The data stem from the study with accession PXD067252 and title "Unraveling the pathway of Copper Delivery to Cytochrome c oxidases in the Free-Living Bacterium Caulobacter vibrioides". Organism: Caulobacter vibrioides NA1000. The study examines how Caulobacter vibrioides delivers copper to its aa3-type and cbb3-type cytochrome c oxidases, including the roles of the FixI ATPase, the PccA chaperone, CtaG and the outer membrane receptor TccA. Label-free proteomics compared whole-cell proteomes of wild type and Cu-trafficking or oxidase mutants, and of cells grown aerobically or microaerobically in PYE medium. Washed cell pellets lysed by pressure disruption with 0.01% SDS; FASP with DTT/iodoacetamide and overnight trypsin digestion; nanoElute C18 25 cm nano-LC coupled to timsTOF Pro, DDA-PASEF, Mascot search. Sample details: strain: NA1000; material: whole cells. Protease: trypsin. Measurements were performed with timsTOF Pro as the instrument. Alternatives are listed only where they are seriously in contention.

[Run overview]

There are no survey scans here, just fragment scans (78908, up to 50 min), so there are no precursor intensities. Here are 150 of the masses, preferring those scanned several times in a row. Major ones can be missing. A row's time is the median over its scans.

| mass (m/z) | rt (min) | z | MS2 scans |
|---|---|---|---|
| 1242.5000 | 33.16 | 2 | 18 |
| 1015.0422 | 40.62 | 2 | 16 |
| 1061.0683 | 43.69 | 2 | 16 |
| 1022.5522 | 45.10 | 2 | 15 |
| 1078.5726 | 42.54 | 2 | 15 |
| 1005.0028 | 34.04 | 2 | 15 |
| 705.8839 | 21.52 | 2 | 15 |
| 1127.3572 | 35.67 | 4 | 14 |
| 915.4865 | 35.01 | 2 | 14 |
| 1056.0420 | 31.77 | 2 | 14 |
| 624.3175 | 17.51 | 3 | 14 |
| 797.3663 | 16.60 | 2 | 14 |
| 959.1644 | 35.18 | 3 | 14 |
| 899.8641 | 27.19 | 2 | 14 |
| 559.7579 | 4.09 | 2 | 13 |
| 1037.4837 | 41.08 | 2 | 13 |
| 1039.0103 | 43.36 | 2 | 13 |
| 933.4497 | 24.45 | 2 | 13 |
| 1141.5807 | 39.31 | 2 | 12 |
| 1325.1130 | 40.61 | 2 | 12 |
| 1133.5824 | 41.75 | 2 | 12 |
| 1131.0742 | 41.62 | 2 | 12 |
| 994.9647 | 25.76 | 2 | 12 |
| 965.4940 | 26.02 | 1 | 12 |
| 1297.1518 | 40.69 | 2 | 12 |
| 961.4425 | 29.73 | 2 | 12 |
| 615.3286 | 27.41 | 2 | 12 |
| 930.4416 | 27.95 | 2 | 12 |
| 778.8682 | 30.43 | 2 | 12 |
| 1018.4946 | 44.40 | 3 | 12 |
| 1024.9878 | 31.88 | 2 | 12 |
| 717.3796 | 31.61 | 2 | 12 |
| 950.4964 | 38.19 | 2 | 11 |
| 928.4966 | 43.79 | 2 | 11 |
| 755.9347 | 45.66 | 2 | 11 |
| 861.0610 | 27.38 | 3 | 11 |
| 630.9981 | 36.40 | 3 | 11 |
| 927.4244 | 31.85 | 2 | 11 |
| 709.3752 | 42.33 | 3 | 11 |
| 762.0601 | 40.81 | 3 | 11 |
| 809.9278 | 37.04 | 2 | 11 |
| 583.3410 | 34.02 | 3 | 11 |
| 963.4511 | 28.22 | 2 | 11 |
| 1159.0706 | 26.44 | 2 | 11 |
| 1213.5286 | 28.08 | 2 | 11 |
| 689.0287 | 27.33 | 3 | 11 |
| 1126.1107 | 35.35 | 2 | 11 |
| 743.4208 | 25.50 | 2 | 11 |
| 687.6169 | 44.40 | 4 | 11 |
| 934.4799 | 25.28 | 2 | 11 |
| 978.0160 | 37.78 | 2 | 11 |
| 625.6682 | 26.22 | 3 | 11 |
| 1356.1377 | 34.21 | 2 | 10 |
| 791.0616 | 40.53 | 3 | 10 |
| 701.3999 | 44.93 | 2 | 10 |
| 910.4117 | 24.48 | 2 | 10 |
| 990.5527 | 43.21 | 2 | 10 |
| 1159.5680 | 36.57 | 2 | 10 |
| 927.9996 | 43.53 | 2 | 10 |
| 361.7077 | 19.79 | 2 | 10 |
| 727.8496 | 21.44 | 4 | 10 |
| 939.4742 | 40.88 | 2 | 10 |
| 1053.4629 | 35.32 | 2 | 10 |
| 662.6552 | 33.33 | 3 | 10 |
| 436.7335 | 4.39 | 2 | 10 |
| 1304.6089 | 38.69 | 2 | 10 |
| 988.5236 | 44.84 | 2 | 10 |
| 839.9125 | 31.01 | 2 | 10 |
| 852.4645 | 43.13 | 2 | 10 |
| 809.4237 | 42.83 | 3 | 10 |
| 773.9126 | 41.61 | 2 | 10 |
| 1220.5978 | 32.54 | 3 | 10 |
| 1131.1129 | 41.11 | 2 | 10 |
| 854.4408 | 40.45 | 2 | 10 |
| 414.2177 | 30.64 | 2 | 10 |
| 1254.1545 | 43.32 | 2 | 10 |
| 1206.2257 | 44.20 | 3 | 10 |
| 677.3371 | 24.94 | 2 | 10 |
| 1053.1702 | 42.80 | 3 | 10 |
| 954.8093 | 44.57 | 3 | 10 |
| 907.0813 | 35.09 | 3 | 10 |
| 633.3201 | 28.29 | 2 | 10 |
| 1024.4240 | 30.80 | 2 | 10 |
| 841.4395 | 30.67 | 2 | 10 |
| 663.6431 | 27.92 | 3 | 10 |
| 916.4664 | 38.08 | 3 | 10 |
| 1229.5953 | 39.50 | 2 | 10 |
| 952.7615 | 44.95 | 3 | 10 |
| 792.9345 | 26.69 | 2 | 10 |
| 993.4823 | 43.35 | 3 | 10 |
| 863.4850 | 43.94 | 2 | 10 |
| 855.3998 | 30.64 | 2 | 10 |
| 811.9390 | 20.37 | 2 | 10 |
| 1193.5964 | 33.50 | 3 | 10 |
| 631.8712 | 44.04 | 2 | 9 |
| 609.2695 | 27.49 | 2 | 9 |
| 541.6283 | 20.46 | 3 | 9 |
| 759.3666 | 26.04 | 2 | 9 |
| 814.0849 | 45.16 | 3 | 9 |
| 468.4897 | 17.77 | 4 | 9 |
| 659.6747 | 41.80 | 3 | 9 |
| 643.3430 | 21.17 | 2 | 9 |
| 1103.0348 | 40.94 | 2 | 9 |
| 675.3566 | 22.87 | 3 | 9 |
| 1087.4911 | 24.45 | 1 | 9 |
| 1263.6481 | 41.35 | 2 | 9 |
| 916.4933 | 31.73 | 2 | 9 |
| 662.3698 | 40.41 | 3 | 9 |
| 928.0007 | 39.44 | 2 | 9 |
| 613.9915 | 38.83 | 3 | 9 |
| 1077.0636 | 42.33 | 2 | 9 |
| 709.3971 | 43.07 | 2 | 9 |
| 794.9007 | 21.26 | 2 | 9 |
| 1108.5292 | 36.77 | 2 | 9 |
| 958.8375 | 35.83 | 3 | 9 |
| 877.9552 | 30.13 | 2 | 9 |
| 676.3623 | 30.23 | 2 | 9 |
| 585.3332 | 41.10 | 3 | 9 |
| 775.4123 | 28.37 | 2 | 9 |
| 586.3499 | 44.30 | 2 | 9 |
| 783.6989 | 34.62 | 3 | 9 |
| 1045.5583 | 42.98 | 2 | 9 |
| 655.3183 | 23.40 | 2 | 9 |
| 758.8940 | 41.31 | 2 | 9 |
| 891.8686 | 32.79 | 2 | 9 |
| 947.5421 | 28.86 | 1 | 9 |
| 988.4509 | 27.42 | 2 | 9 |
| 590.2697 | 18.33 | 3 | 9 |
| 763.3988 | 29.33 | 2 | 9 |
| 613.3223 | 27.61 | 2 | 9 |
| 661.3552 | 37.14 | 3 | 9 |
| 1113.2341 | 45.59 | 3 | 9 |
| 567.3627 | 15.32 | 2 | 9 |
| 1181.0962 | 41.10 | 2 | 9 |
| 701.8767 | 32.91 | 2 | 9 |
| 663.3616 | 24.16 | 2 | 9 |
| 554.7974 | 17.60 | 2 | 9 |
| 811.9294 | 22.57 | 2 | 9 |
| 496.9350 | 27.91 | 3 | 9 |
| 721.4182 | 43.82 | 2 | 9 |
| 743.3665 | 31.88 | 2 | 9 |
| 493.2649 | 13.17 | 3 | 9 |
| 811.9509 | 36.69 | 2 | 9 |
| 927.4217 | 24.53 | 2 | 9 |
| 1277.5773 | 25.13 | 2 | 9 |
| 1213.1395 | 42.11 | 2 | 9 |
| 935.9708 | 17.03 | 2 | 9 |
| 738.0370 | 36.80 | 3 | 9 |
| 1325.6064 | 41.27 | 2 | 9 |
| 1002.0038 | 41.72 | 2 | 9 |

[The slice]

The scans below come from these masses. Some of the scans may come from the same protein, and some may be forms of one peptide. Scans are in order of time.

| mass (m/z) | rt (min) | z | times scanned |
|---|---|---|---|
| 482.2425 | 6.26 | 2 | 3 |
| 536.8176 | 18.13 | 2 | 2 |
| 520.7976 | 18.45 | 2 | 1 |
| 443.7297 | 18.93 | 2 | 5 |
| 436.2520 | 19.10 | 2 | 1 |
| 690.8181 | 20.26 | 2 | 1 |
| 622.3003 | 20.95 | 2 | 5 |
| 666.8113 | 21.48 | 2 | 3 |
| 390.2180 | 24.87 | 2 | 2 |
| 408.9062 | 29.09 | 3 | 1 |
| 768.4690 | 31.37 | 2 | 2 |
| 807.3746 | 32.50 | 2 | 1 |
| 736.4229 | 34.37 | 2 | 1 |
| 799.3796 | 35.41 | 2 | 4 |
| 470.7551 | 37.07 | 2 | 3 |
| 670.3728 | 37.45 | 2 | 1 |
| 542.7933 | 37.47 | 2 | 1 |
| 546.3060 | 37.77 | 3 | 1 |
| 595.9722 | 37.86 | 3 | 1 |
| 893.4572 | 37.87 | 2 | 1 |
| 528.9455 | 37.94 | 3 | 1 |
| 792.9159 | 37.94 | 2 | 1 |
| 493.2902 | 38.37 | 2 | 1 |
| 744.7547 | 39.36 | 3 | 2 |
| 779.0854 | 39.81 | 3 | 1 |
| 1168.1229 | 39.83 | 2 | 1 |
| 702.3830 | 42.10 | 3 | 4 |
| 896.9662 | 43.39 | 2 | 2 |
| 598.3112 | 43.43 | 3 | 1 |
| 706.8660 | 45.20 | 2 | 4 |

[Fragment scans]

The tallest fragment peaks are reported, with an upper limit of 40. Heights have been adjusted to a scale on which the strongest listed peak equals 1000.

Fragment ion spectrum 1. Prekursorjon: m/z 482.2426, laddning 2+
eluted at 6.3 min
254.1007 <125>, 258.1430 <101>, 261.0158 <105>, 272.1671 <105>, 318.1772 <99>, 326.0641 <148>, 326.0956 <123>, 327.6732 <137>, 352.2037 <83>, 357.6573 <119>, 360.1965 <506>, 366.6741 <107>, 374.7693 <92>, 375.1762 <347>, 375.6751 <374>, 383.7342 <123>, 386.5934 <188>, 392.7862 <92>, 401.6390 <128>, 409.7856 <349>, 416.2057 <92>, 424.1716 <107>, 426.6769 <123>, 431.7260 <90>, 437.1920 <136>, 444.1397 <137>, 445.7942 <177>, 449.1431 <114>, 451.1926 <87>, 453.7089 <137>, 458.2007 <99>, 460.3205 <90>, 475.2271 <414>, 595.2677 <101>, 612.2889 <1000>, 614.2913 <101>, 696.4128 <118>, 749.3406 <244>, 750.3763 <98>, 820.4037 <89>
Marked peaks:
  360.1965 y4
  475.2271 y5
  612.2889 y6
  749.3406 y7
  375.1762 y7 2+
  431.7260 y8 2+
  352.2037 b3
  366.6741 b7 2+
  458.2007 y5-NH3
  595.2677 y6-NH3
Match: TLHHDGAGR - confident
Source protein: Small ribosomal subunit protein uS5 (rpsE, B8H4F1)

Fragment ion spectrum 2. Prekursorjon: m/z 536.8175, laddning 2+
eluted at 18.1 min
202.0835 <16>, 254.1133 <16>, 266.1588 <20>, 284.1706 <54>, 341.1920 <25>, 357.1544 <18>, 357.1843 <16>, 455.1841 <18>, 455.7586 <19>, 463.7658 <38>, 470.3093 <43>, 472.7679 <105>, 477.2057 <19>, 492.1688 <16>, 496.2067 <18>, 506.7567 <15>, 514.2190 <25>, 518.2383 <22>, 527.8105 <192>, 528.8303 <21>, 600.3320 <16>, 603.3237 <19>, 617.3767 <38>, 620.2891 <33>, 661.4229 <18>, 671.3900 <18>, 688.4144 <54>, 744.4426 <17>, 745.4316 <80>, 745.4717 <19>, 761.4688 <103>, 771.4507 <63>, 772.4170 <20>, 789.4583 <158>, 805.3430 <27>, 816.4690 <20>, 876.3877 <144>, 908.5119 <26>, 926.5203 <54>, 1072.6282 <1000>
Marked peaks:
  284.1706 y2
  603.3237 y5
  470.3093 b4
  617.3767 b5
  688.4144 b6
  789.4583 b7
  926.5203 b8
  463.7658 b8 2+
  266.1588 y2-H2O
  671.3900 b6-NH3
  771.4507 b7-H2O
  908.5119 b8-H2O
  761.4688 a7
  527.8105 parent-H2O 2+
  1072.6282 parent
Match: RTVIFATHK - confident
Source protein: Type I protein secretion ATP-binding protein RsaD (rsaD, A0A0H3C5F7)

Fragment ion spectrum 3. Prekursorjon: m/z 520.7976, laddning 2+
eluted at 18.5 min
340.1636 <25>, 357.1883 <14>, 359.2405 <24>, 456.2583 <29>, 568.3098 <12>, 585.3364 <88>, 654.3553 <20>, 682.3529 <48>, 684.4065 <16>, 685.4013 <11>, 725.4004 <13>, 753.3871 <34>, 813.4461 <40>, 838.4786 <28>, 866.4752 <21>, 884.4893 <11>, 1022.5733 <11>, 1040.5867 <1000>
Marked peaks:
  359.2405 y3
  585.3364 y5
  684.4065 y6
  813.4461 y7
  357.1883 b3
  456.2583 b4
  682.3529 b6
  753.3871 b7
  866.4752 b8
  568.3098 y5-NH3
  340.1636 b3-NH3
  654.3553 a6
  725.4004 a7
  838.4786 a8
  1040.5867 parent
Match: AREVPEAIR - confident
Source protein: Small ribosomal subunit protein uS5 (rpsE, B8H4F1)

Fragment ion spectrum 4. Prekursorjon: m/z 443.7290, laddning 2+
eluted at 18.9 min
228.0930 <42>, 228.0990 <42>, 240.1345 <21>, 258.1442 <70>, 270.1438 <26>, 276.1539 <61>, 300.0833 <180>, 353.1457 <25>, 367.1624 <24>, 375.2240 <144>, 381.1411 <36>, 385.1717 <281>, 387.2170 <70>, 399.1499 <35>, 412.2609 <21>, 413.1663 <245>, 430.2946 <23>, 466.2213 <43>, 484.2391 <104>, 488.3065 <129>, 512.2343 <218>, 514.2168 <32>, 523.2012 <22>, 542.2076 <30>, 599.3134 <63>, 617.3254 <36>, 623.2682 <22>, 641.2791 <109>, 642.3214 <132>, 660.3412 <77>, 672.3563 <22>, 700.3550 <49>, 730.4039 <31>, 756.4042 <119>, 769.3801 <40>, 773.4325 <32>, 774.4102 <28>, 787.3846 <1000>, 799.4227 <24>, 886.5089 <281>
Marked peaks:
  276.1539 y2
  375.2240 y3
  488.3065 y4
  672.3563 y6
  787.3846 y7
  399.1499 b4
  512.2343 b5
  258.1442 y2-H2O
  769.3801 y7-H2O
  381.1411 b4-H2O
  484.2391 a5
  300.0833 int(DS[-18.0106]D)
  413.1663 int(DS[-18.0106]DI)
Match: VDS[-18.0106]DIVEK - tentative / VDSD[-18.0106]IVEK - doubtful / VD[-18.0106]SDIVEK - doubtful
Positional isomers that this scan does not fully resolve.
Source protein: Small ribosomal subunit protein uS5 (rpsE, B8H4F1)

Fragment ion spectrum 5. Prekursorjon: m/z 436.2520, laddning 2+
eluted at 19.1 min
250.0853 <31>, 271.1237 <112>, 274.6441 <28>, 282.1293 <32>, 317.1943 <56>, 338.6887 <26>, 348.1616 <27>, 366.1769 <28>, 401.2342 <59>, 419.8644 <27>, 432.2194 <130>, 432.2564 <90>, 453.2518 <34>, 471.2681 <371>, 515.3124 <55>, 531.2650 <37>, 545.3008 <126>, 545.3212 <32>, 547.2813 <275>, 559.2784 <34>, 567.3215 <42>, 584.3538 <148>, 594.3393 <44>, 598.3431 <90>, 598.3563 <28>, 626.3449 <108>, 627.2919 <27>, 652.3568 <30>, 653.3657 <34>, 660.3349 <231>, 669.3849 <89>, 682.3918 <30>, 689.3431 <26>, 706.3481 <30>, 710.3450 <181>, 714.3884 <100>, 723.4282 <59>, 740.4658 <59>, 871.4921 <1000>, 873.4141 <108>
Marked peaks:
  471.2681 y4
  584.3538 y5
  401.2342 b3
  626.3449 b5
  567.3215 y5-NH3
  723.4282 y6-NH3
  271.1237 b2-NH3
  871.4921 parent
Match: MRLPQAR - confident
Source protein: Peptide chain release factor 1 (prfA, Q9A9V5)

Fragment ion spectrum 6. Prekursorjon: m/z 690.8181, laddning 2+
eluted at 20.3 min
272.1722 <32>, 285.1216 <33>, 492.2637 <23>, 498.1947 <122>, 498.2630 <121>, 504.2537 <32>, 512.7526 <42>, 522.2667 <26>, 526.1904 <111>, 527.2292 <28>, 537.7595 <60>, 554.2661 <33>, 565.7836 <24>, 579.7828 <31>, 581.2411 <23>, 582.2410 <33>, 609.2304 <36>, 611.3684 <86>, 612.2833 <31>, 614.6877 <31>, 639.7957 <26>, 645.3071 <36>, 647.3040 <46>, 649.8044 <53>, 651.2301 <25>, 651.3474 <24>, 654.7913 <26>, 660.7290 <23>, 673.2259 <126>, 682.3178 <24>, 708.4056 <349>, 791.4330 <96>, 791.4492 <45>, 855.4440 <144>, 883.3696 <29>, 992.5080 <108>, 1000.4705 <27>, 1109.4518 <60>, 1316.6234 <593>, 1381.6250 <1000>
Marked peaks:
  272.1722 y2
  498.2630 y4
  708.4056 y6
  855.4440 y7
  992.5080 y8
  554.2661 y9 2+
  647.3040 y11 2+
  526.1904 b5
  673.2259 b6
  883.3696 b8
  1109.4518 b10
  522.2667 y9-CH4SO 2+
  609.2304 b6-CH4SO
  498.1947 a5
Match: SADDHM[+15.9949]PLPEPR - confident
Source protein: Type I protein secretion ATP-binding protein RsaD (rsaD, A0A0H3C5F7)

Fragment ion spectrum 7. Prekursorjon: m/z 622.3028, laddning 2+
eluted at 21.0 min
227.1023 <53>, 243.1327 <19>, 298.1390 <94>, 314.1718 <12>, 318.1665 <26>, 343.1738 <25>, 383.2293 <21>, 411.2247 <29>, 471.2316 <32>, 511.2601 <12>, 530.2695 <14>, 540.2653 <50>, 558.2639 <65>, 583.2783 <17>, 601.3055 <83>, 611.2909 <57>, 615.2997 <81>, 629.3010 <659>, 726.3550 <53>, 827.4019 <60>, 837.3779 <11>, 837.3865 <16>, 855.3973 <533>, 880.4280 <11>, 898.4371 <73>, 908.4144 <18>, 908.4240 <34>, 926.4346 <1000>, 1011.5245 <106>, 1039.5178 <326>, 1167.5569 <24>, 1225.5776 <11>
Marked peaks:
  318.1665 y3
  615.2997 y6
  343.1738 b3
  471.2316 b5
  558.2639 b6
  629.3010 b7
  726.3550 b8
  855.3973 b9
  926.4346 b10
  1039.5178 b11
  611.2909 b7-H2O
  837.3865 b9-H2O
  908.4240 b10-H2O
  511.2601 b11-H2O 2+
  530.2695 a6
  601.3055 a7
  827.4019 a9
  898.4371 a10
  1011.5245 a11
  227.1023 int(PE)
  243.1327 int(IE)
  298.1390 int(APE)
  314.1718 int(EAI)
  411.2247 int(PEAI)
  540.2653 int(PEAIE)
Match: RADGASAPEAIEG - confident
Source protein: Small ribosomal subunit protein uS5 (rpsE, B8H4F1)

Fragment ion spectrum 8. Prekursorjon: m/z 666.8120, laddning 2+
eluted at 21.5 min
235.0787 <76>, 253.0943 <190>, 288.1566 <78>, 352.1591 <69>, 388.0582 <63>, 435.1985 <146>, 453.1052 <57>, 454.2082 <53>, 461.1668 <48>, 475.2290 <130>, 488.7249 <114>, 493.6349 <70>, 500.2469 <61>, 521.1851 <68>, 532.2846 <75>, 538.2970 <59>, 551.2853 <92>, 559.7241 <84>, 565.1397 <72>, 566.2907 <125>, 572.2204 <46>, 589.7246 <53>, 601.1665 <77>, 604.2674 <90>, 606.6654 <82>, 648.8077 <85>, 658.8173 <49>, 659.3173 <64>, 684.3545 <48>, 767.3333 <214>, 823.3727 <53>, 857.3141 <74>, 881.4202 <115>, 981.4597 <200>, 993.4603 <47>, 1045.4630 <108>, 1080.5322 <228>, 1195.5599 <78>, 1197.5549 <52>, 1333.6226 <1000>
Marked peaks:
  475.2290 y4
  604.2674 y5
  767.3333 y6
  981.4597 y8
  1080.5322 y9
  1195.5599 y10
  253.0943 b2
  352.1591 b3
  566.2907 b5
  235.0787 b2-H2O
  435.1985 b4-H2O
  538.2970 a5
Match: HDVTLYEADNR - confident
Source protein: FAD dependent oxidoreductase (CCNA_02683, A0A0H3CB78)

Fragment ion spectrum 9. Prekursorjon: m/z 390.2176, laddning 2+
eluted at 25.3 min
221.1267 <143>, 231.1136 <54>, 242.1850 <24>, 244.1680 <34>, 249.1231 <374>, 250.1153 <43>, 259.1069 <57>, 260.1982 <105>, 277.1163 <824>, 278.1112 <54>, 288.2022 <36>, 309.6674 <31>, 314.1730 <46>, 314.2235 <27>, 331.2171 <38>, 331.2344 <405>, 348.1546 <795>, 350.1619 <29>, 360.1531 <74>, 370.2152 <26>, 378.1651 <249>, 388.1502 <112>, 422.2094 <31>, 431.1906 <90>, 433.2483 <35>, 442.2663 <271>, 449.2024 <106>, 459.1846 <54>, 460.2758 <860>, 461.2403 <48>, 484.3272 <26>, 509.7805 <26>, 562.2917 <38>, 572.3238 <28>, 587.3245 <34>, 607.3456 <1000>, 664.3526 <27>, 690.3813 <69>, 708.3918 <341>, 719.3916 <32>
Marked peaks:
  260.1982 y2
  331.2344 y3
  460.2758 y4
  607.3456 y5
  708.3918 y6
  449.2024 b4
  242.1850 y2-H2O
  442.2663 y4-H2O
  690.3813 y6-H2O
  431.1906 b4-H2O
  221.1267 int(TF-CO)
  231.1136 int(TF-H2O)
  249.1231 int(TF)
  259.1069 int(FE-H2O)
  277.1163 int(FE)
  314.1730 int(EAL)
  348.1546 int(FEA)
  360.1531 int(TFE-H2O)
  378.1651 int(TFE)
  461.2403 int(FEAL)
Match: ATFEALK - confident
Source protein: Small ribosomal subunit protein uS5 (rpsE, B8H4F1)

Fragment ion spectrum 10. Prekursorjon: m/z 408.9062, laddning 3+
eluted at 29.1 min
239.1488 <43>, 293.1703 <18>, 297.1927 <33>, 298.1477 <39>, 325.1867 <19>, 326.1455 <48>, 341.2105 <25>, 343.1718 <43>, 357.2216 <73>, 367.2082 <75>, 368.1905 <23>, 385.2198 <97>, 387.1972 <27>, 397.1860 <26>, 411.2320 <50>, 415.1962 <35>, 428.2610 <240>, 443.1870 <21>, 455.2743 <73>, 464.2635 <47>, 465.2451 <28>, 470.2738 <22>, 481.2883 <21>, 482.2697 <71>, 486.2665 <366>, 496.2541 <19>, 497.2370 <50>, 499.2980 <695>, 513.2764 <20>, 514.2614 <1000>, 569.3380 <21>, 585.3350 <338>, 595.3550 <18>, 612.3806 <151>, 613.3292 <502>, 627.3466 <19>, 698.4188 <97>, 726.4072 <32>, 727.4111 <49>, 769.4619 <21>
Marked peaks:
  428.2610 y4
  499.2980 y5
  612.3806 y6
  385.2198 b3
  514.2614 b4
  613.3292 b5
  726.4072 b6
  298.1477 y3-NH3
  411.2320 y4-NH3
  481.2883 y5-H2O
  482.2697 y5-NH3
  595.3550 y6-NH3
  239.1488 b2-NH3
  367.2082 b3-H2O
  368.1905 b3-NH3
  496.2541 b4-H2O
  497.2370 b4-NH3
  357.2216 a3
  486.2665 a4
  585.3350 a5
  698.4188 a6
  325.1867 int(ALT[-18.0106]G)
  415.1962 int(REE)
Match: VREEVLALT[-18.0106]GR - fairly confident
Source protein: Serine hydroxymethyltransferase (glyA, Q9A8J6)

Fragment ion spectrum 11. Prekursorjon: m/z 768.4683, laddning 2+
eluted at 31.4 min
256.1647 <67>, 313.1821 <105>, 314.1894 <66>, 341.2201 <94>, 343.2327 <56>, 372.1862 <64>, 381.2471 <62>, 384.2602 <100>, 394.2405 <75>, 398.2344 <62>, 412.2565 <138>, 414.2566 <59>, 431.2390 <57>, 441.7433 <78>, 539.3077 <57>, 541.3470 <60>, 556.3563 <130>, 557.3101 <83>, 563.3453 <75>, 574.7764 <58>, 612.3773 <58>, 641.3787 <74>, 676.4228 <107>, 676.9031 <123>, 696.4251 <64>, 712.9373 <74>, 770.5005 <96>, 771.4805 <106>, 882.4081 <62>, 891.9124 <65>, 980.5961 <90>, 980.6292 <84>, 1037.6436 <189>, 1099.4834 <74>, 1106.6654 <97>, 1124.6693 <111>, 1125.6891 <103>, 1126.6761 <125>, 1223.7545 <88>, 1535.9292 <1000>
Marked peaks:
  343.2327 y3
  556.3563 y5
  770.5005 y7
  980.6292 y9
  1037.6436 y10
  1124.6693 y11
  1223.7545 y12
  612.3773 y12 2+
  256.1647 b3
  313.1821 b4
  412.2565 b5
  980.5961 b11
  1106.6654 y11-H2O
  394.2405 b5-H2O
  384.2602 a5
  1535.9292 parent
  381.2471 int(GPIL)
Match: LAAGVSGPILTGRPVK - confident
Source protein: FAD dependent oxidoreductase (CCNA_02683, A0A0H3CB78)

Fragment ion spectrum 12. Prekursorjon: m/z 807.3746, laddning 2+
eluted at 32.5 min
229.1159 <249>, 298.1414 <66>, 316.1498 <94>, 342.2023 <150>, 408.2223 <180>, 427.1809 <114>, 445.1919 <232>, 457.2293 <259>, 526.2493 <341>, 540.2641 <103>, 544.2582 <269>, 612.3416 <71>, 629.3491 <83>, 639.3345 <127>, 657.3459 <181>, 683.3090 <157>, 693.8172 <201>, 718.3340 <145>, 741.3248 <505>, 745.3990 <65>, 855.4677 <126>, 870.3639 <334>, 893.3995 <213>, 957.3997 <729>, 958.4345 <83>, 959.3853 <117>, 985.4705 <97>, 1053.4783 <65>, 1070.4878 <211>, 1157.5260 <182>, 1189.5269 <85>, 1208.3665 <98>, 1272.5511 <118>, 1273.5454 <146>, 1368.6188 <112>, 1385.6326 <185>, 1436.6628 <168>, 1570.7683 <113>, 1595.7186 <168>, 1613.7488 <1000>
Marked peaks:
  408.2223 y4
  741.3248 y7
  870.3639 y8
  957.3997 y9
  1070.4878 y10
  1157.5260 y11
  1272.5511 y12
  1385.6326 y13
  229.1159 b2
  342.2023 b3
  457.2293 b4
  544.2582 b5
  657.3459 b6
  427.1809 y8-NH3 2+
  893.3995 y9-CH4SO
  1368.6188 y13-NH3
  526.2493 b5-H2O
  639.3345 b6-H2O
  629.3491 a6
  298.1414 int(IDS-H2O)
  316.1498 int(IDS)
  445.1919 int(EIDS)
  1273.5454 y12 M+1
Match: VEIDSISEGEM[+15.9949]GGFK - confident
Source protein: Peptide chain release factor 1 (prfA, Q9A9V5)

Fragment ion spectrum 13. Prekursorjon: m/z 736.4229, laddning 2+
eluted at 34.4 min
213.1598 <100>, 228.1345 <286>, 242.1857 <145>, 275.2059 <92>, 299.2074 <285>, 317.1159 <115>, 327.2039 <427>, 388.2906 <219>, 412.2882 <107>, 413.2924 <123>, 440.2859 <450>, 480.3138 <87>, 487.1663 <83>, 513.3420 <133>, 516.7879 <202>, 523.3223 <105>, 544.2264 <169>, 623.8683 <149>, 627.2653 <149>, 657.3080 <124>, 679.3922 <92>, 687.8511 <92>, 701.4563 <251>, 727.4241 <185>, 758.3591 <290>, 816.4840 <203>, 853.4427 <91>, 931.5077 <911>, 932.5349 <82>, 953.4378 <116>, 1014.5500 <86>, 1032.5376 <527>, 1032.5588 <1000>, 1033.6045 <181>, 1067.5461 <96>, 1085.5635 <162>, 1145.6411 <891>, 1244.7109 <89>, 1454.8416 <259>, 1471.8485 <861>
Marked peaks:
  275.2059 y2
  388.2906 y3
  701.4563 y6
  816.4840 y7
  931.5077 y8
  1032.5588 y9
  516.7879 y9 2+
  1145.6411 y10
  1244.7109 y11
  679.3922 y12 2+
  228.1345 b3
  327.2039 b4
  440.2859 b5
  1014.5500 y9-H2O
  523.3223 b6-H2O
  1067.5461 b11-NH3
  299.2074 a4
  727.4241 parent-H2O 2+
  213.1598 int(LV)
  242.1857 int(IK)
Match: GGLVLTN[+0.9840]DEAIIKK - confident
Source protein: Serine hydroxymethyltransferase (glyA, Q9A8J6)

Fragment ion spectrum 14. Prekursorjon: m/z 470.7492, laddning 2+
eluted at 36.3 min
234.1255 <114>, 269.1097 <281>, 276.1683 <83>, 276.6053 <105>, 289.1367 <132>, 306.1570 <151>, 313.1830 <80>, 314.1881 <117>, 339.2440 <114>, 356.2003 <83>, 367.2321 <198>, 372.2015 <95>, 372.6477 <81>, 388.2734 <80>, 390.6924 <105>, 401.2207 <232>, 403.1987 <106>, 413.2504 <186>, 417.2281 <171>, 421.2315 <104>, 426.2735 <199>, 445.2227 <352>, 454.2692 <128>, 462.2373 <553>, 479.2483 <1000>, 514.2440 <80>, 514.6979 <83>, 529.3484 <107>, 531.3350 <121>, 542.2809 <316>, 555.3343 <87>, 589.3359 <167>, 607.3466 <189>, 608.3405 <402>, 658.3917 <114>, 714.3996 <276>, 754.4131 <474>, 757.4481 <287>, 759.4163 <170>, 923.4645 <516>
Marked peaks:
  269.1097 y2
  479.2483 y4
  607.3466 y5
  754.4131 y6
  759.4163 b6
  589.3359 y5-H2O
  445.2227 b3-NH3
  542.2809 b4-NH3
  306.1570 a2
  462.2373 parent-NH3 2+
  276.1683 int(FK)
Match: WFKPISY - confident
Source protein: Serine hydroxymethyltransferase (glyA, Q9A8J6)

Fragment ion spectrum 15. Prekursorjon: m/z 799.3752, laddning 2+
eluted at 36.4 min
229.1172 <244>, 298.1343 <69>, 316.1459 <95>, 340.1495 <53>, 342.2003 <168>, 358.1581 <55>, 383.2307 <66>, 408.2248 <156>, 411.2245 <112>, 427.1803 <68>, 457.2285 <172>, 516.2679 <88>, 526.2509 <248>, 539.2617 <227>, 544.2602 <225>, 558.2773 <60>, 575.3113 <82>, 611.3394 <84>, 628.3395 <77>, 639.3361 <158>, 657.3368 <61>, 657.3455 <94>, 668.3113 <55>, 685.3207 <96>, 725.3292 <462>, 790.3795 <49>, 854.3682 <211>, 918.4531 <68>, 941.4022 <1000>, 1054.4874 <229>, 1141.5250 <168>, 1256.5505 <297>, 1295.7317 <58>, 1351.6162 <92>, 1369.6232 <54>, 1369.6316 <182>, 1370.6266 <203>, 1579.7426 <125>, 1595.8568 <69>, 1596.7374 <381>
Against scan 12, the neutral mass is about 16.00 Da lighter. Shared peaks include that scan's b2, b3, b4, b5, b6 and y4. Shifted by that mass: that scan's y7 to 725.3292, y8 to 854.3682, y9 to 941.4022, y10 to 1054.4874, y11 to 1141.5250.
Marked peaks:
  408.2248 y4
  539.2617 y5
  668.3113 y6
  725.3292 y7
  854.3682 y8
  941.4022 y9
  1054.4874 y10
  1141.5250 y11
  1256.5505 y12
  1369.6316 y13
  685.3207 y13 2+
  229.1172 b2
  342.2003 b3
  457.2285 b4
  544.2602 b5
  657.3455 b6
  1351.6162 y13-H2O
  526.2509 b5-H2O
  639.3361 b6-H2O
  516.2679 a5
  790.3795 parent-H2O 2+
  340.1495 int(EID-H2O)
  358.1581 int(EID)
  1370.6266 y13 M+1
Match: VEIDSISEGEMGGFK - confident
Source protein: Peptide chain release factor 1 (prfA, Q9A9V5)

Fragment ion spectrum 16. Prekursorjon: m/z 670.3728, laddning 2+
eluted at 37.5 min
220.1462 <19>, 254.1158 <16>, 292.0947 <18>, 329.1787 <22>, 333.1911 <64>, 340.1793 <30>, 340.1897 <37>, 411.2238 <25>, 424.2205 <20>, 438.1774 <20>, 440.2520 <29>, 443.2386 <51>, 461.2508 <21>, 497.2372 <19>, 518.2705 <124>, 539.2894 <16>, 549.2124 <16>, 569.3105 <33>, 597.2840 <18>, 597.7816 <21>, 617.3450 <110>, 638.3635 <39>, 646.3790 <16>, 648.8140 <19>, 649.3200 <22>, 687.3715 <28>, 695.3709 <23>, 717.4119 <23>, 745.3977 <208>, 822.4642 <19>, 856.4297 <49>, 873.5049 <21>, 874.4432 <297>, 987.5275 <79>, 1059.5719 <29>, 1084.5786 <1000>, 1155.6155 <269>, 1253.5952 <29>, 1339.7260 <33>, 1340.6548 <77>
Marked peaks:
  333.1911 y2
  461.2508 y3
  518.2705 y4
  617.3450 y5
  745.3977 y7
  874.4432 y8
  987.5275 y9
  1084.5786 y10
  1155.6155 y11
  822.4642 b9
  443.2386 y3-H2O
  856.4297 y8-H2O
  569.3105 y11-H2O 2+
  340.1897 int(PIE)
  411.2238 int(APIE)
Match: ALAPIEGAVGQWK - confident
Source protein: Type I protein secretion ATP-binding protein RsaD (rsaD, A0A0H3C5F7)

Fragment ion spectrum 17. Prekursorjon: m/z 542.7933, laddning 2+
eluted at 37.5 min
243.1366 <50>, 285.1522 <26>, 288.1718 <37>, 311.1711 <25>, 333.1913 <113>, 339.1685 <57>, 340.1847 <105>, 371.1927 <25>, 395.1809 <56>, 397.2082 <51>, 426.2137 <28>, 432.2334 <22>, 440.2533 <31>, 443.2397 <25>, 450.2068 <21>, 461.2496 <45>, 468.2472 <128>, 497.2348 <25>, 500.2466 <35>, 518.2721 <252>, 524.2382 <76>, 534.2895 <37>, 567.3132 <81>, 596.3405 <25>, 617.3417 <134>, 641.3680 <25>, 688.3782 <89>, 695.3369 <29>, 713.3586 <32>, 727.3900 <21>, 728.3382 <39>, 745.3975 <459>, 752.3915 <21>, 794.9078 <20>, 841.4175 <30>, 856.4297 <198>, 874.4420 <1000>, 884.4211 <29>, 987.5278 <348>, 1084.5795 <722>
Compared with scan 16, this peptide measures about 255.16 Da lighter. Shared peaks include scan 16's y2, y3, y4, y5, y7, y8 and y9. Shifted by that mass: scan 16's b9 to 567.3132 (b6 here).
Marked peaks:
  333.1913 y2
  461.2496 y3
  518.2721 y4
  617.3417 y5
  688.3782 y6
  745.3975 y7
  874.4420 y8
  987.5278 y9
  340.1847 b3
  397.2082 b4
  468.2472 b5
  567.3132 b6
  752.3915 b8
  443.2397 y3-H2O
  856.4297 y8-H2O
  440.2533 a5
  1084.5795 parent
  371.1927 int(IEGA)
Match: PIEGAVGQWK - confident
Source protein: Type I protein secretion ATP-binding protein RsaD (rsaD, A0A0H3C5F7)

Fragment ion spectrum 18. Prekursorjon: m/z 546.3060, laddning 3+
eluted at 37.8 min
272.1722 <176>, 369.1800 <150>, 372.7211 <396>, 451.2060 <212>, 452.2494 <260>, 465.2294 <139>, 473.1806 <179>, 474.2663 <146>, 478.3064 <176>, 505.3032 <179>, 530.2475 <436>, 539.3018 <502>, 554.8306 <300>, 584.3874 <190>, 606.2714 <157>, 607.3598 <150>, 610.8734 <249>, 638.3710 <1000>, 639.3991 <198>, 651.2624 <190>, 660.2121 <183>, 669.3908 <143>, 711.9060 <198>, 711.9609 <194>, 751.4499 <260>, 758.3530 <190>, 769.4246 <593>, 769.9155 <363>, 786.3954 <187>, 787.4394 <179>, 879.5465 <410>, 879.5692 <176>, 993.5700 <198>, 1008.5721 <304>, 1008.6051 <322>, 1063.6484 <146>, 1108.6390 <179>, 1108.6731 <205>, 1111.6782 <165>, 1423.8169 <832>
Marked peaks:
  539.3018 y4
  638.3710 y5
  751.4499 y6
  879.5465 y7
  1008.6051 y8
  610.8734 y10 2+
  711.9060 y12 2+
  769.4246 y13 2+
  530.2475 b5
  758.3530 b7
Match: VDSDIVEKLVHINR - confident
Source protein: Small ribosomal subunit protein uS5 (rpsE, B8H4F1)

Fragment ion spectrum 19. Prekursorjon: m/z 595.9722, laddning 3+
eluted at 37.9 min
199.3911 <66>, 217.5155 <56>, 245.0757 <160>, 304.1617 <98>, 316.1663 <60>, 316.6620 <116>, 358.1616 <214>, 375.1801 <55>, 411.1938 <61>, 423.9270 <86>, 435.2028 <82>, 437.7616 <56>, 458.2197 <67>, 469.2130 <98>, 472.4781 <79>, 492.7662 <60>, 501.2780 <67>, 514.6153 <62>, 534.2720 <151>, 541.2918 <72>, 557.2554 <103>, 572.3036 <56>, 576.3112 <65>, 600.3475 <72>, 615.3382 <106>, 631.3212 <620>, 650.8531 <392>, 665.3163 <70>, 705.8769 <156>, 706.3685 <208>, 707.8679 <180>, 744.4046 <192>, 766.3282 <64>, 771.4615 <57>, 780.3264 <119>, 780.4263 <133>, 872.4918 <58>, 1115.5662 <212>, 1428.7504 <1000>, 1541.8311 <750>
Marked peaks:
  304.1617 y2
  435.2028 y3
  534.2720 y4
  631.3212 y5
  316.1663 y5 2+
  744.4046 y6
  872.4918 y7
  501.2780 y8 2+
  615.3382 y10 2+
  650.8531 y11 2+
  1428.7504 y12
  1541.8311 y13
  514.6153 y13 3+
  245.0757 b2
  358.1616 b3
  557.2554 b5
  492.7662 y8-NH3 2+
  705.8769 y12-H2O 2+
  706.3685 y12-NH3 2+
Match: DEIQALDEKLPVMER - confident
Source protein: Peptide chain release factor 1 (prfA, Q9A9V5)

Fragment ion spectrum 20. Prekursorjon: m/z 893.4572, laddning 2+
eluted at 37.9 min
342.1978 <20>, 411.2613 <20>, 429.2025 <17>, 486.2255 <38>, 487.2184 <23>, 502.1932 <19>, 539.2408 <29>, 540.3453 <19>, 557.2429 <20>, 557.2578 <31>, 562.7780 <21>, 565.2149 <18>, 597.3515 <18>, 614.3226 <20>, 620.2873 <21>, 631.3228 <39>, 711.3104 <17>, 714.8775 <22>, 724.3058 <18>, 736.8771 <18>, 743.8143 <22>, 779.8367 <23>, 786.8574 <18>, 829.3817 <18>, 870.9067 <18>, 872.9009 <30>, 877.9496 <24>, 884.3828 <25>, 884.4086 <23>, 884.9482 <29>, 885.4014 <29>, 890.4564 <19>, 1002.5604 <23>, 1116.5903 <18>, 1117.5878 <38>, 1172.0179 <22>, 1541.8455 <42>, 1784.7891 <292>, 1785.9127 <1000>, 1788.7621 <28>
The same neutral mass as scan 19, in a different charge state and at about the same time. Shared peaks include that scan's b5, y5 and y13.
Marked peaks:
  631.3228 y5
  1116.5903 y9
  714.8775 y12 2+
  1541.8455 y13
  486.2255 b4
  557.2578 b5
  539.2408 b5-H2O
  884.9482 parent-NH3 2+
  1785.9127 parent
Match: DEIQALDEKLPVMER - fairly confident
Source protein: Peptide chain release factor 1 (prfA, Q9A9V5)

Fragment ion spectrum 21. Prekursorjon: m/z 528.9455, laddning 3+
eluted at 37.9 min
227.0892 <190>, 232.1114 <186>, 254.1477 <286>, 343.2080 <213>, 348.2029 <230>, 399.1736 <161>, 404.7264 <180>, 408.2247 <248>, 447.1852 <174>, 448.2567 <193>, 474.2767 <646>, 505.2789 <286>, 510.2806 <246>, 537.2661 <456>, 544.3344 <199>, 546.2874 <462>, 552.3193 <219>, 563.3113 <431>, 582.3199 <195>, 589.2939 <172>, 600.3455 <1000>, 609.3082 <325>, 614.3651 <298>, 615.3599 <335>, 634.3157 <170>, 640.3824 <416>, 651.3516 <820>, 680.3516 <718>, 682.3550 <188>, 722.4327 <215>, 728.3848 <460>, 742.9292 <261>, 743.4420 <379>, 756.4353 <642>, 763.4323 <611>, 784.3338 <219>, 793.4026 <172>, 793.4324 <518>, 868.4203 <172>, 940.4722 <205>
Marked peaks:
  546.2874 y5
  609.3082 b5
  680.3516 b6
  793.4324 b7
  940.4722 b8
  589.2939 y11-NH3 2+
Match: RFSFAALM[+15.9949]VVGDQK - fairly confident
Source protein: Small ribosomal subunit protein uS5 (rpsE, B8H4F1)

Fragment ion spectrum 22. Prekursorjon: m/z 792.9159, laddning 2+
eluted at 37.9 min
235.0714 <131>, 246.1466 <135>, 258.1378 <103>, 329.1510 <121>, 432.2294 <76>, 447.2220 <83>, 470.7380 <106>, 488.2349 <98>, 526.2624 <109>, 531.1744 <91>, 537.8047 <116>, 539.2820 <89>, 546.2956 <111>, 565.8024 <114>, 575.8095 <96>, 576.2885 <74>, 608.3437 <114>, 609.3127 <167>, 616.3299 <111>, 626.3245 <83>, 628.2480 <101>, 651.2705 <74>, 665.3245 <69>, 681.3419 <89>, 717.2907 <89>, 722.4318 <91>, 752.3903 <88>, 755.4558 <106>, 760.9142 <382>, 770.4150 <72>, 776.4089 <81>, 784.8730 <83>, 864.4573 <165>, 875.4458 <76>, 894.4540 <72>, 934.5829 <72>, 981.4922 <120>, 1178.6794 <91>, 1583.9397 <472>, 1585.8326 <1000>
Marked peaks:
  447.2220 y4
  546.2956 y5
  609.3127 b5
  470.7380 b8 2+
  776.4089 b7-NH3
  760.9142 parent-CH4SO 2+
Match: RFSFAALM[+15.9949]VVGDQK - fairly confident
Source protein: Small ribosomal subunit protein uS5 (rpsE, B8H4F1)

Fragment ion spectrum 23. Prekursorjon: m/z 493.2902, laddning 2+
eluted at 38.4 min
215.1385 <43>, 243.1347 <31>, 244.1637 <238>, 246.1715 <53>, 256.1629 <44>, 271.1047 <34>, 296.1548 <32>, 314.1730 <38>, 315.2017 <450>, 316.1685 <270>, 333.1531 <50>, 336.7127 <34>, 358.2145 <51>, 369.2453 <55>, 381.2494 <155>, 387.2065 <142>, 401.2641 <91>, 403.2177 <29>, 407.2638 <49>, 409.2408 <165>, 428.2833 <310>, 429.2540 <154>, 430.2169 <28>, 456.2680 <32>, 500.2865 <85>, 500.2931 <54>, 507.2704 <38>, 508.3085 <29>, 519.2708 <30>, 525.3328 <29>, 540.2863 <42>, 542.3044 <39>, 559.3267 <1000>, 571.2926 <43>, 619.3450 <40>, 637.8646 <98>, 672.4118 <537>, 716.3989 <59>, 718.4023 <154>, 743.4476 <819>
Marked peaks:
  244.1637 y2
  315.2017 y3
  428.2833 y4
  559.3267 y5
  672.4118 y6
  336.7127 y6 2+
  743.4476 y7
  243.1347 b2
  314.1730 b3
  542.3044 y5-NH3
  296.1548 b3-H2O
  409.2408 b4-H2O
  540.2863 b5-H2O
  215.1385 a2
  316.1685 int(ALM)
  358.2145 int(LML)
  429.2540 int(LALM)
Match: ELALMLAPK - confident
Source protein: Peptide chain release factor 1 (prfA, Q9A9V5)

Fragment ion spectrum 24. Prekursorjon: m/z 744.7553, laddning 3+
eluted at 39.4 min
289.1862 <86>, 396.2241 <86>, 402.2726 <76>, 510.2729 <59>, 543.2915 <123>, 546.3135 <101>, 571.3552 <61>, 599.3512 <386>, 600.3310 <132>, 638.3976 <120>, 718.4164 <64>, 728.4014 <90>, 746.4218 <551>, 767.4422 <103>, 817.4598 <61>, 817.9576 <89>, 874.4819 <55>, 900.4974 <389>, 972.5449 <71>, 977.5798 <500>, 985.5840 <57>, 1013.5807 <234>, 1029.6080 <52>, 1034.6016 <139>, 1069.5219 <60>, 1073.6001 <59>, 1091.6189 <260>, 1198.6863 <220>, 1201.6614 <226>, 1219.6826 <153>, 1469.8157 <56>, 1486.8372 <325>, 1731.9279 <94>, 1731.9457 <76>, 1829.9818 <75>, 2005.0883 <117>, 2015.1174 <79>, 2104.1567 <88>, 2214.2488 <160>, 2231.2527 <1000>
Marked peaks:
  289.1862 y3
  402.2726 y4
  638.3976 y6
  767.4422 y7
  977.5798 y9
  1034.6016 y10
  1091.6189 y11
  546.3135 y11 2+
  1219.6826 y12
  1486.8372 y15
  817.4598 y16 2+
  2005.0883 y20
  2104.1567 y21
  599.3512 b6
  746.4218 b7
  900.4974 b9
  1013.5807 b10
  1731.9279 b17
  972.5449 b19 2+
  2015.1174 b20
  1073.6001 y11-H2O
  1201.6614 y12-H2O
  1469.8157 y15-NH3
  728.4014 b7-H2O
  571.3552 a6
  985.5840 a10
  396.2241 int(PGLQ)
  817.9576 y16 2+ M+1
Match: KVNSAVFPGLQGGPLEHVIAAK - confident
Source protein: Serine hydroxymethyltransferase (glyA, Q9A8J6)

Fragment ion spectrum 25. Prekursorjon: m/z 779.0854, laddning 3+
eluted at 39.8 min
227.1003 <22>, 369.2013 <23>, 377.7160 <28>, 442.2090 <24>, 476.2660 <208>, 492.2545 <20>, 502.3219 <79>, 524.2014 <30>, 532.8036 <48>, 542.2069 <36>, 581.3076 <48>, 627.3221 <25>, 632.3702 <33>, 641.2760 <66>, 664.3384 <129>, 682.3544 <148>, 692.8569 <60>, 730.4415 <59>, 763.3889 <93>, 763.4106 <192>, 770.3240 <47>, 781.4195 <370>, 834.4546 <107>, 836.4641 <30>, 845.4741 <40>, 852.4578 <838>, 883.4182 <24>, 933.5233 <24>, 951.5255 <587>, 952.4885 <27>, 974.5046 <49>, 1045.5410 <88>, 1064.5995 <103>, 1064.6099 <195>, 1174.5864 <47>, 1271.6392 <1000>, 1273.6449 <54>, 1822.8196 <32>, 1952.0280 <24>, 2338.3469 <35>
Marked peaks:
  502.3219 y4
  730.4415 y6
  974.5046 y8
  1045.5410 y9
  1174.5864 y10
  1271.6392 y11
  692.8569 y12 2+
  581.3076 b6
  682.3544 b7
  781.4195 b8
  852.4578 b9
  951.5255 b10
  476.2660 b10 2+
  1064.6099 b11
  532.8036 b11 2+
  627.3221 y11-H2O 2+
  492.2545 b5-H2O
  664.3384 b7-H2O
  763.4106 b8-H2O
  834.4546 b9-H2O
  933.5233 b10-H2O
  227.1003 int(PE)
  542.2069 int(PEAED)
  641.2760 int(PEAEDV)
Match: IHTSAATVAVLPEAEDVEIEIK - confident
Source protein: Peptide chain release factor 1 (prfA, Q9A9V5)

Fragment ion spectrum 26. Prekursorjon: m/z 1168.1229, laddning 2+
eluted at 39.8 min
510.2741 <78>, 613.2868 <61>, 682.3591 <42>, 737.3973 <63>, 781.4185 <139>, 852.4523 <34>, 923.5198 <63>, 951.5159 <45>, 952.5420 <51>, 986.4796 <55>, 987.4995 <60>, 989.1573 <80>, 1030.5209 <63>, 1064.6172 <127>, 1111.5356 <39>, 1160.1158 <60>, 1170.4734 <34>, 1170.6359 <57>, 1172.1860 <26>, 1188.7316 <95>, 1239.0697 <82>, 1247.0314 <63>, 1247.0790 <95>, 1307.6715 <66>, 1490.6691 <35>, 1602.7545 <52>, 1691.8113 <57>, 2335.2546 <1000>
Same neutral mass as scan 25, in a different charge state and at about the same time. The peaks in common include scan 25's b7, b8, b9, b10 and b11.
Marked peaks:
  510.2741 b5
  682.3591 b7
  781.4185 b8
  852.4523 b9
  951.5159 b10
  1064.6172 b11
  2335.2546 parent
Match: IHTSAATVAVLPEAEDVEIEIK - fairly confident
Source protein: Peptide chain release factor 1 (prfA, Q9A9V5)

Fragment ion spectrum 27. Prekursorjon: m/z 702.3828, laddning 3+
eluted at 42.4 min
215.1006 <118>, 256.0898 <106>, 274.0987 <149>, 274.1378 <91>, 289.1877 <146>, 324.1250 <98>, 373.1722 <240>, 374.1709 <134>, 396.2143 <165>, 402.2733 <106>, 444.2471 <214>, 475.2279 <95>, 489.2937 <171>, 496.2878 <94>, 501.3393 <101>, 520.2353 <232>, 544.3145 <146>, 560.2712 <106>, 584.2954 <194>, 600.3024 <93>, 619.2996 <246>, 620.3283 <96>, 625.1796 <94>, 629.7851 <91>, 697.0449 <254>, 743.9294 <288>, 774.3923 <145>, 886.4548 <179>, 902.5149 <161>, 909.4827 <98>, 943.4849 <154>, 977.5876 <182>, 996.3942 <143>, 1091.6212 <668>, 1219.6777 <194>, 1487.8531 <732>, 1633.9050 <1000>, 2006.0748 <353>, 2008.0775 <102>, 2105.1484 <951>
Compared with scan 24, this peptide measures about 127.12 Da lighter. Recurring here: that scan's y3, y4, y9, y11 and y12. Moved by the same mass: that scan's b7 to 619.2996 (b6 here), b10 to 886.4548 (b9 here).
Marked peaks:
  289.1877 y3
  402.2733 y4
  501.3393 y5
  977.5876 y9
  489.2937 y9 2+
  1091.6212 y11
  1219.6777 y12
  743.9294 y15 2+
  1633.9050 y16
  902.5149 y18 2+
  2006.0748 y20
  215.1006 b2
  373.1722 b4
  619.2996 b6
  886.4548 b9
  274.1378 a3
  2105.1484 parent
Match: VN[+0.9840]SAVFPGLQGGPLEHVIAAK - confident
Source protein: Serine hydroxymethyltransferase (glyA, Q9A8J6)

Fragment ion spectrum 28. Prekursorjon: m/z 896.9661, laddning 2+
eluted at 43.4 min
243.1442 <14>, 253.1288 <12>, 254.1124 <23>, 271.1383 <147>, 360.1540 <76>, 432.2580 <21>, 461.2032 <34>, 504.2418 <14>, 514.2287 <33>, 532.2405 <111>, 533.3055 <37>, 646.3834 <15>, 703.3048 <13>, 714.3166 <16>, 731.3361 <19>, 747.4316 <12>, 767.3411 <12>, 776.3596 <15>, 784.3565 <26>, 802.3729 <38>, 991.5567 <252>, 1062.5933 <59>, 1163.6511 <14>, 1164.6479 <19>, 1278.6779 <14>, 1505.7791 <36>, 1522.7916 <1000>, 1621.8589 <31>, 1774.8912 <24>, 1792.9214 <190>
Marked peaks:
  432.2580 y4
  533.3055 y5
  646.3834 y6
  747.4316 y7
  991.5567 y9
  1062.5933 y10
  1163.6511 y11
  1278.6779 y12
  1522.7916 y14
  1621.8589 y15
  271.1383 b3
  731.3361 b7
  802.3729 b8
  1505.7791 y14-NH3
  253.1288 b3-H2O
  254.1124 b3-NH3
  714.3166 b7-NH3
  784.3565 b8-H2O
  243.1442 a3
  1792.9214 parent
  360.1540 int(PFD)
  461.2032 int(PFDT)
  532.2405 int(PFDTA)
  1164.6479 y11 M+1
Match: NGVPFDTAPFTITSGIR - confident
Source protein: Serine hydroxymethyltransferase (glyA, Q9A8J6)

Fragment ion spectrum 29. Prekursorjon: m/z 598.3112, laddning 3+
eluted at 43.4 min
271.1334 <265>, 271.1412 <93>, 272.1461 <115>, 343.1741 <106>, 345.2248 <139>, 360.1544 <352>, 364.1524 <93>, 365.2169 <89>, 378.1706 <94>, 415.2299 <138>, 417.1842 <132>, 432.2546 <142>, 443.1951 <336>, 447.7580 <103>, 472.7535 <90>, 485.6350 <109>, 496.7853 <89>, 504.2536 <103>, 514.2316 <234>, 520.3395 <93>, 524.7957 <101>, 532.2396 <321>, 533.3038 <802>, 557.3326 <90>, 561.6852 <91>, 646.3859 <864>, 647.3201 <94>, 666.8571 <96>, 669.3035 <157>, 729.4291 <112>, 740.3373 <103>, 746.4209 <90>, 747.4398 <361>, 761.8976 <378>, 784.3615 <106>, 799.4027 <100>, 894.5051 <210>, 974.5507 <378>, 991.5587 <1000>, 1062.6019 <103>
Same neutral mass as scan 28, in a different charge state and at about the same time. Shared peaks include scan 28's b3, y4, y5, y6, y7, y9 and y10.
Marked peaks:
  345.2248 y3
  432.2546 y4
  533.3038 y5
  646.3859 y6
  747.4398 y7
  894.5051 y8
  447.7580 y8 2+
  991.5587 y9
  1062.6019 y10
  761.8976 y14 2+
  271.1412 b3
  415.2299 y4-NH3
  729.4291 y7-H2O
  365.2169 y7-H2O 2+
  784.3615 b8-H2O
  360.1544 int(PFD)
  364.1524 int(FDT)
  532.2396 int(PFDTA)
Match: NGVPFDTAPFTITSGIR - confident
Source protein: Serine hydroxymethyltransferase (glyA, Q9A8J6)

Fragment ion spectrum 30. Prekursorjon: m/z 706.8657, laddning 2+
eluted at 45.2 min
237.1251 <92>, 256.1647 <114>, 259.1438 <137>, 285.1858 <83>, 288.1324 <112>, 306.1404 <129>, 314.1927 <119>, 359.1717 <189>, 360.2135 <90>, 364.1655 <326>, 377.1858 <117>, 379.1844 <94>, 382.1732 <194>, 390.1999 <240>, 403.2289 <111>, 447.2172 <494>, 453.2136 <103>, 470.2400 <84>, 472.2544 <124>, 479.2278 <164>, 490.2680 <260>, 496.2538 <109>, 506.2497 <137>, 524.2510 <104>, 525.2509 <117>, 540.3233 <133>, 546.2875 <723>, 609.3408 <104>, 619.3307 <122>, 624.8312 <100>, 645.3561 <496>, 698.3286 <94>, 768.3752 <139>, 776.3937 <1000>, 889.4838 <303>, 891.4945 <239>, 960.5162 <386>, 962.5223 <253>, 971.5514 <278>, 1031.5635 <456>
Marked peaks:
  390.1999 y3
  447.2172 y4
  546.2875 y5
  645.3561 y6
  776.3937 y7
  889.4838 y8
  960.5162 y9
  1031.5635 y10
  382.1732 b3
  453.2136 b4
  524.2510 b5
  768.3752 b7
  472.2544 y9-NH3 2+
  364.1655 b3-H2O
  619.3307 b6-H2O
  496.2538 a5
  256.1647 int(AAL)
Match: FSFAALMVVGDQK - confident
Source protein: Small ribosomal subunit protein uS5 (rpsE, B8H4F1)

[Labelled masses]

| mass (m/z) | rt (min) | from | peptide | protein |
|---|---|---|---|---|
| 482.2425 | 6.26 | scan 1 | TLHHDGAGR | rpsE |
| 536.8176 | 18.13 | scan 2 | RTVIFATHK | rsaD |
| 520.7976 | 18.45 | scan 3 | AREVPEAIR | rpsE |
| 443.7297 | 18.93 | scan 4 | VDS[-18.0106]DIVEK (site uncertain) | rpsE |
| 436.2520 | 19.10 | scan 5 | MRLPQAR | prfA |
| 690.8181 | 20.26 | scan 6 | SADDHM[+15.9949]PLPEPR | rsaD |
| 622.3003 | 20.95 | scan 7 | RADGASAPEAIEG | rpsE |
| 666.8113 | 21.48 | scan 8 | HDVTLYEADNR | FAD dependent oxidoreductase (A0A0H3CB78) |
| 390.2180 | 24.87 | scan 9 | ATFEALK | rpsE |
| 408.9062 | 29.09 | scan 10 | VREEVLALT[-18.0106]GR | glyA |
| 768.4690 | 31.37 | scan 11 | LAAGVSGPILTGRPVK | FAD dependent oxidoreductase (A0A0H3CB78) |
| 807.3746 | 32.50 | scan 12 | VEIDSISEGEM[+15.9949]GGFK | prfA |
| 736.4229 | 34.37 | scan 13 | GGLVLTN[+0.9840]DEAIIKK | glyA |
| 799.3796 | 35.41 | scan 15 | VEIDSISEGEMGGFK | prfA |
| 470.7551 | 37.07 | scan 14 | WFKPISY | glyA |
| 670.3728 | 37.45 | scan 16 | ALAPIEGAVGQWK | rsaD |
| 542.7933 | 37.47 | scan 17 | PIEGAVGQWK | rsaD |
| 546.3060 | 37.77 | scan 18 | VDSDIVEKLVHINR | rpsE |
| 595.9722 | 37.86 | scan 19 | DEIQALDEKLPVMER | prfA |
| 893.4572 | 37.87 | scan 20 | DEIQALDEKLPVMER | prfA |
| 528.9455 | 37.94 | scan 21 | RFSFAALM[+15.9949]VVGDQK | rpsE |
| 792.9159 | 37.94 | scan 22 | RFSFAALM[+15.9949]VVGDQK | rpsE |
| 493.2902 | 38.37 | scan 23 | ELALMLAPK | prfA |
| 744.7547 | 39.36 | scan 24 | KVNSAVFPGLQGGPLEHVIAAK | glyA |
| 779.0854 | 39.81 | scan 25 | IHTSAATVAVLPEAEDVEIEIK | prfA |
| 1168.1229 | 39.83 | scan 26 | IHTSAATVAVLPEAEDVEIEIK | prfA |
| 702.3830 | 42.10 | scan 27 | VN[+0.9840]SAVFPGLQGGPLEHVIAAK | glyA |
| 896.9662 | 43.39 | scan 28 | NGVPFDTAPFTITSGIR | glyA |
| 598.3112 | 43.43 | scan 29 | NGVPFDTAPFTITSGIR | glyA |
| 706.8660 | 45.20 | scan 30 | FSFAALMVVGDQK | rpsE |

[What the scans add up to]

- Scans 1, 3, 4, 7, 9, 18, 21, 22 and 30: 8 peptides of Small ribosomal subunit protein uS5 (rpsE, B8H4F1). These scans cover residues 27-40, 50-63, 73-81, 101-109, 160-166 and 189-201 of its 201 residues.
- Scans 2, 6, 16 and 17: 4 peptides of Type I protein secretion ATP-binding protein RsaD (rsaD, A0A0H3C5F7). These scans cover residues 283-295, 316-327 and 517-525 of its 578 residues.
- Scans 5, 12, 15, 19, 20, 23, 25 and 26: 5 peptides of Peptide chain release factor 1 (prfA, Q9A9V5). These scans cover residues 1-7, 76-99, 142-156 and 192-213 of its 356 residues.
- Scans 8 and 11: 2 peptides of FAD dependent oxidoreductase (CCNA_02683, A0A0H3CB78). These scans cover residues 30-40 and 219-234 of its 442 residues.
- Scans 10, 13, 14, 24, 27, 28 and 29: 6 peptides of Serine hydroxymethyltransferase (glyA, Q9A8J6). These scans cover residues 146-152, 244-278, 353-369 and 414-424 of its 429 residues.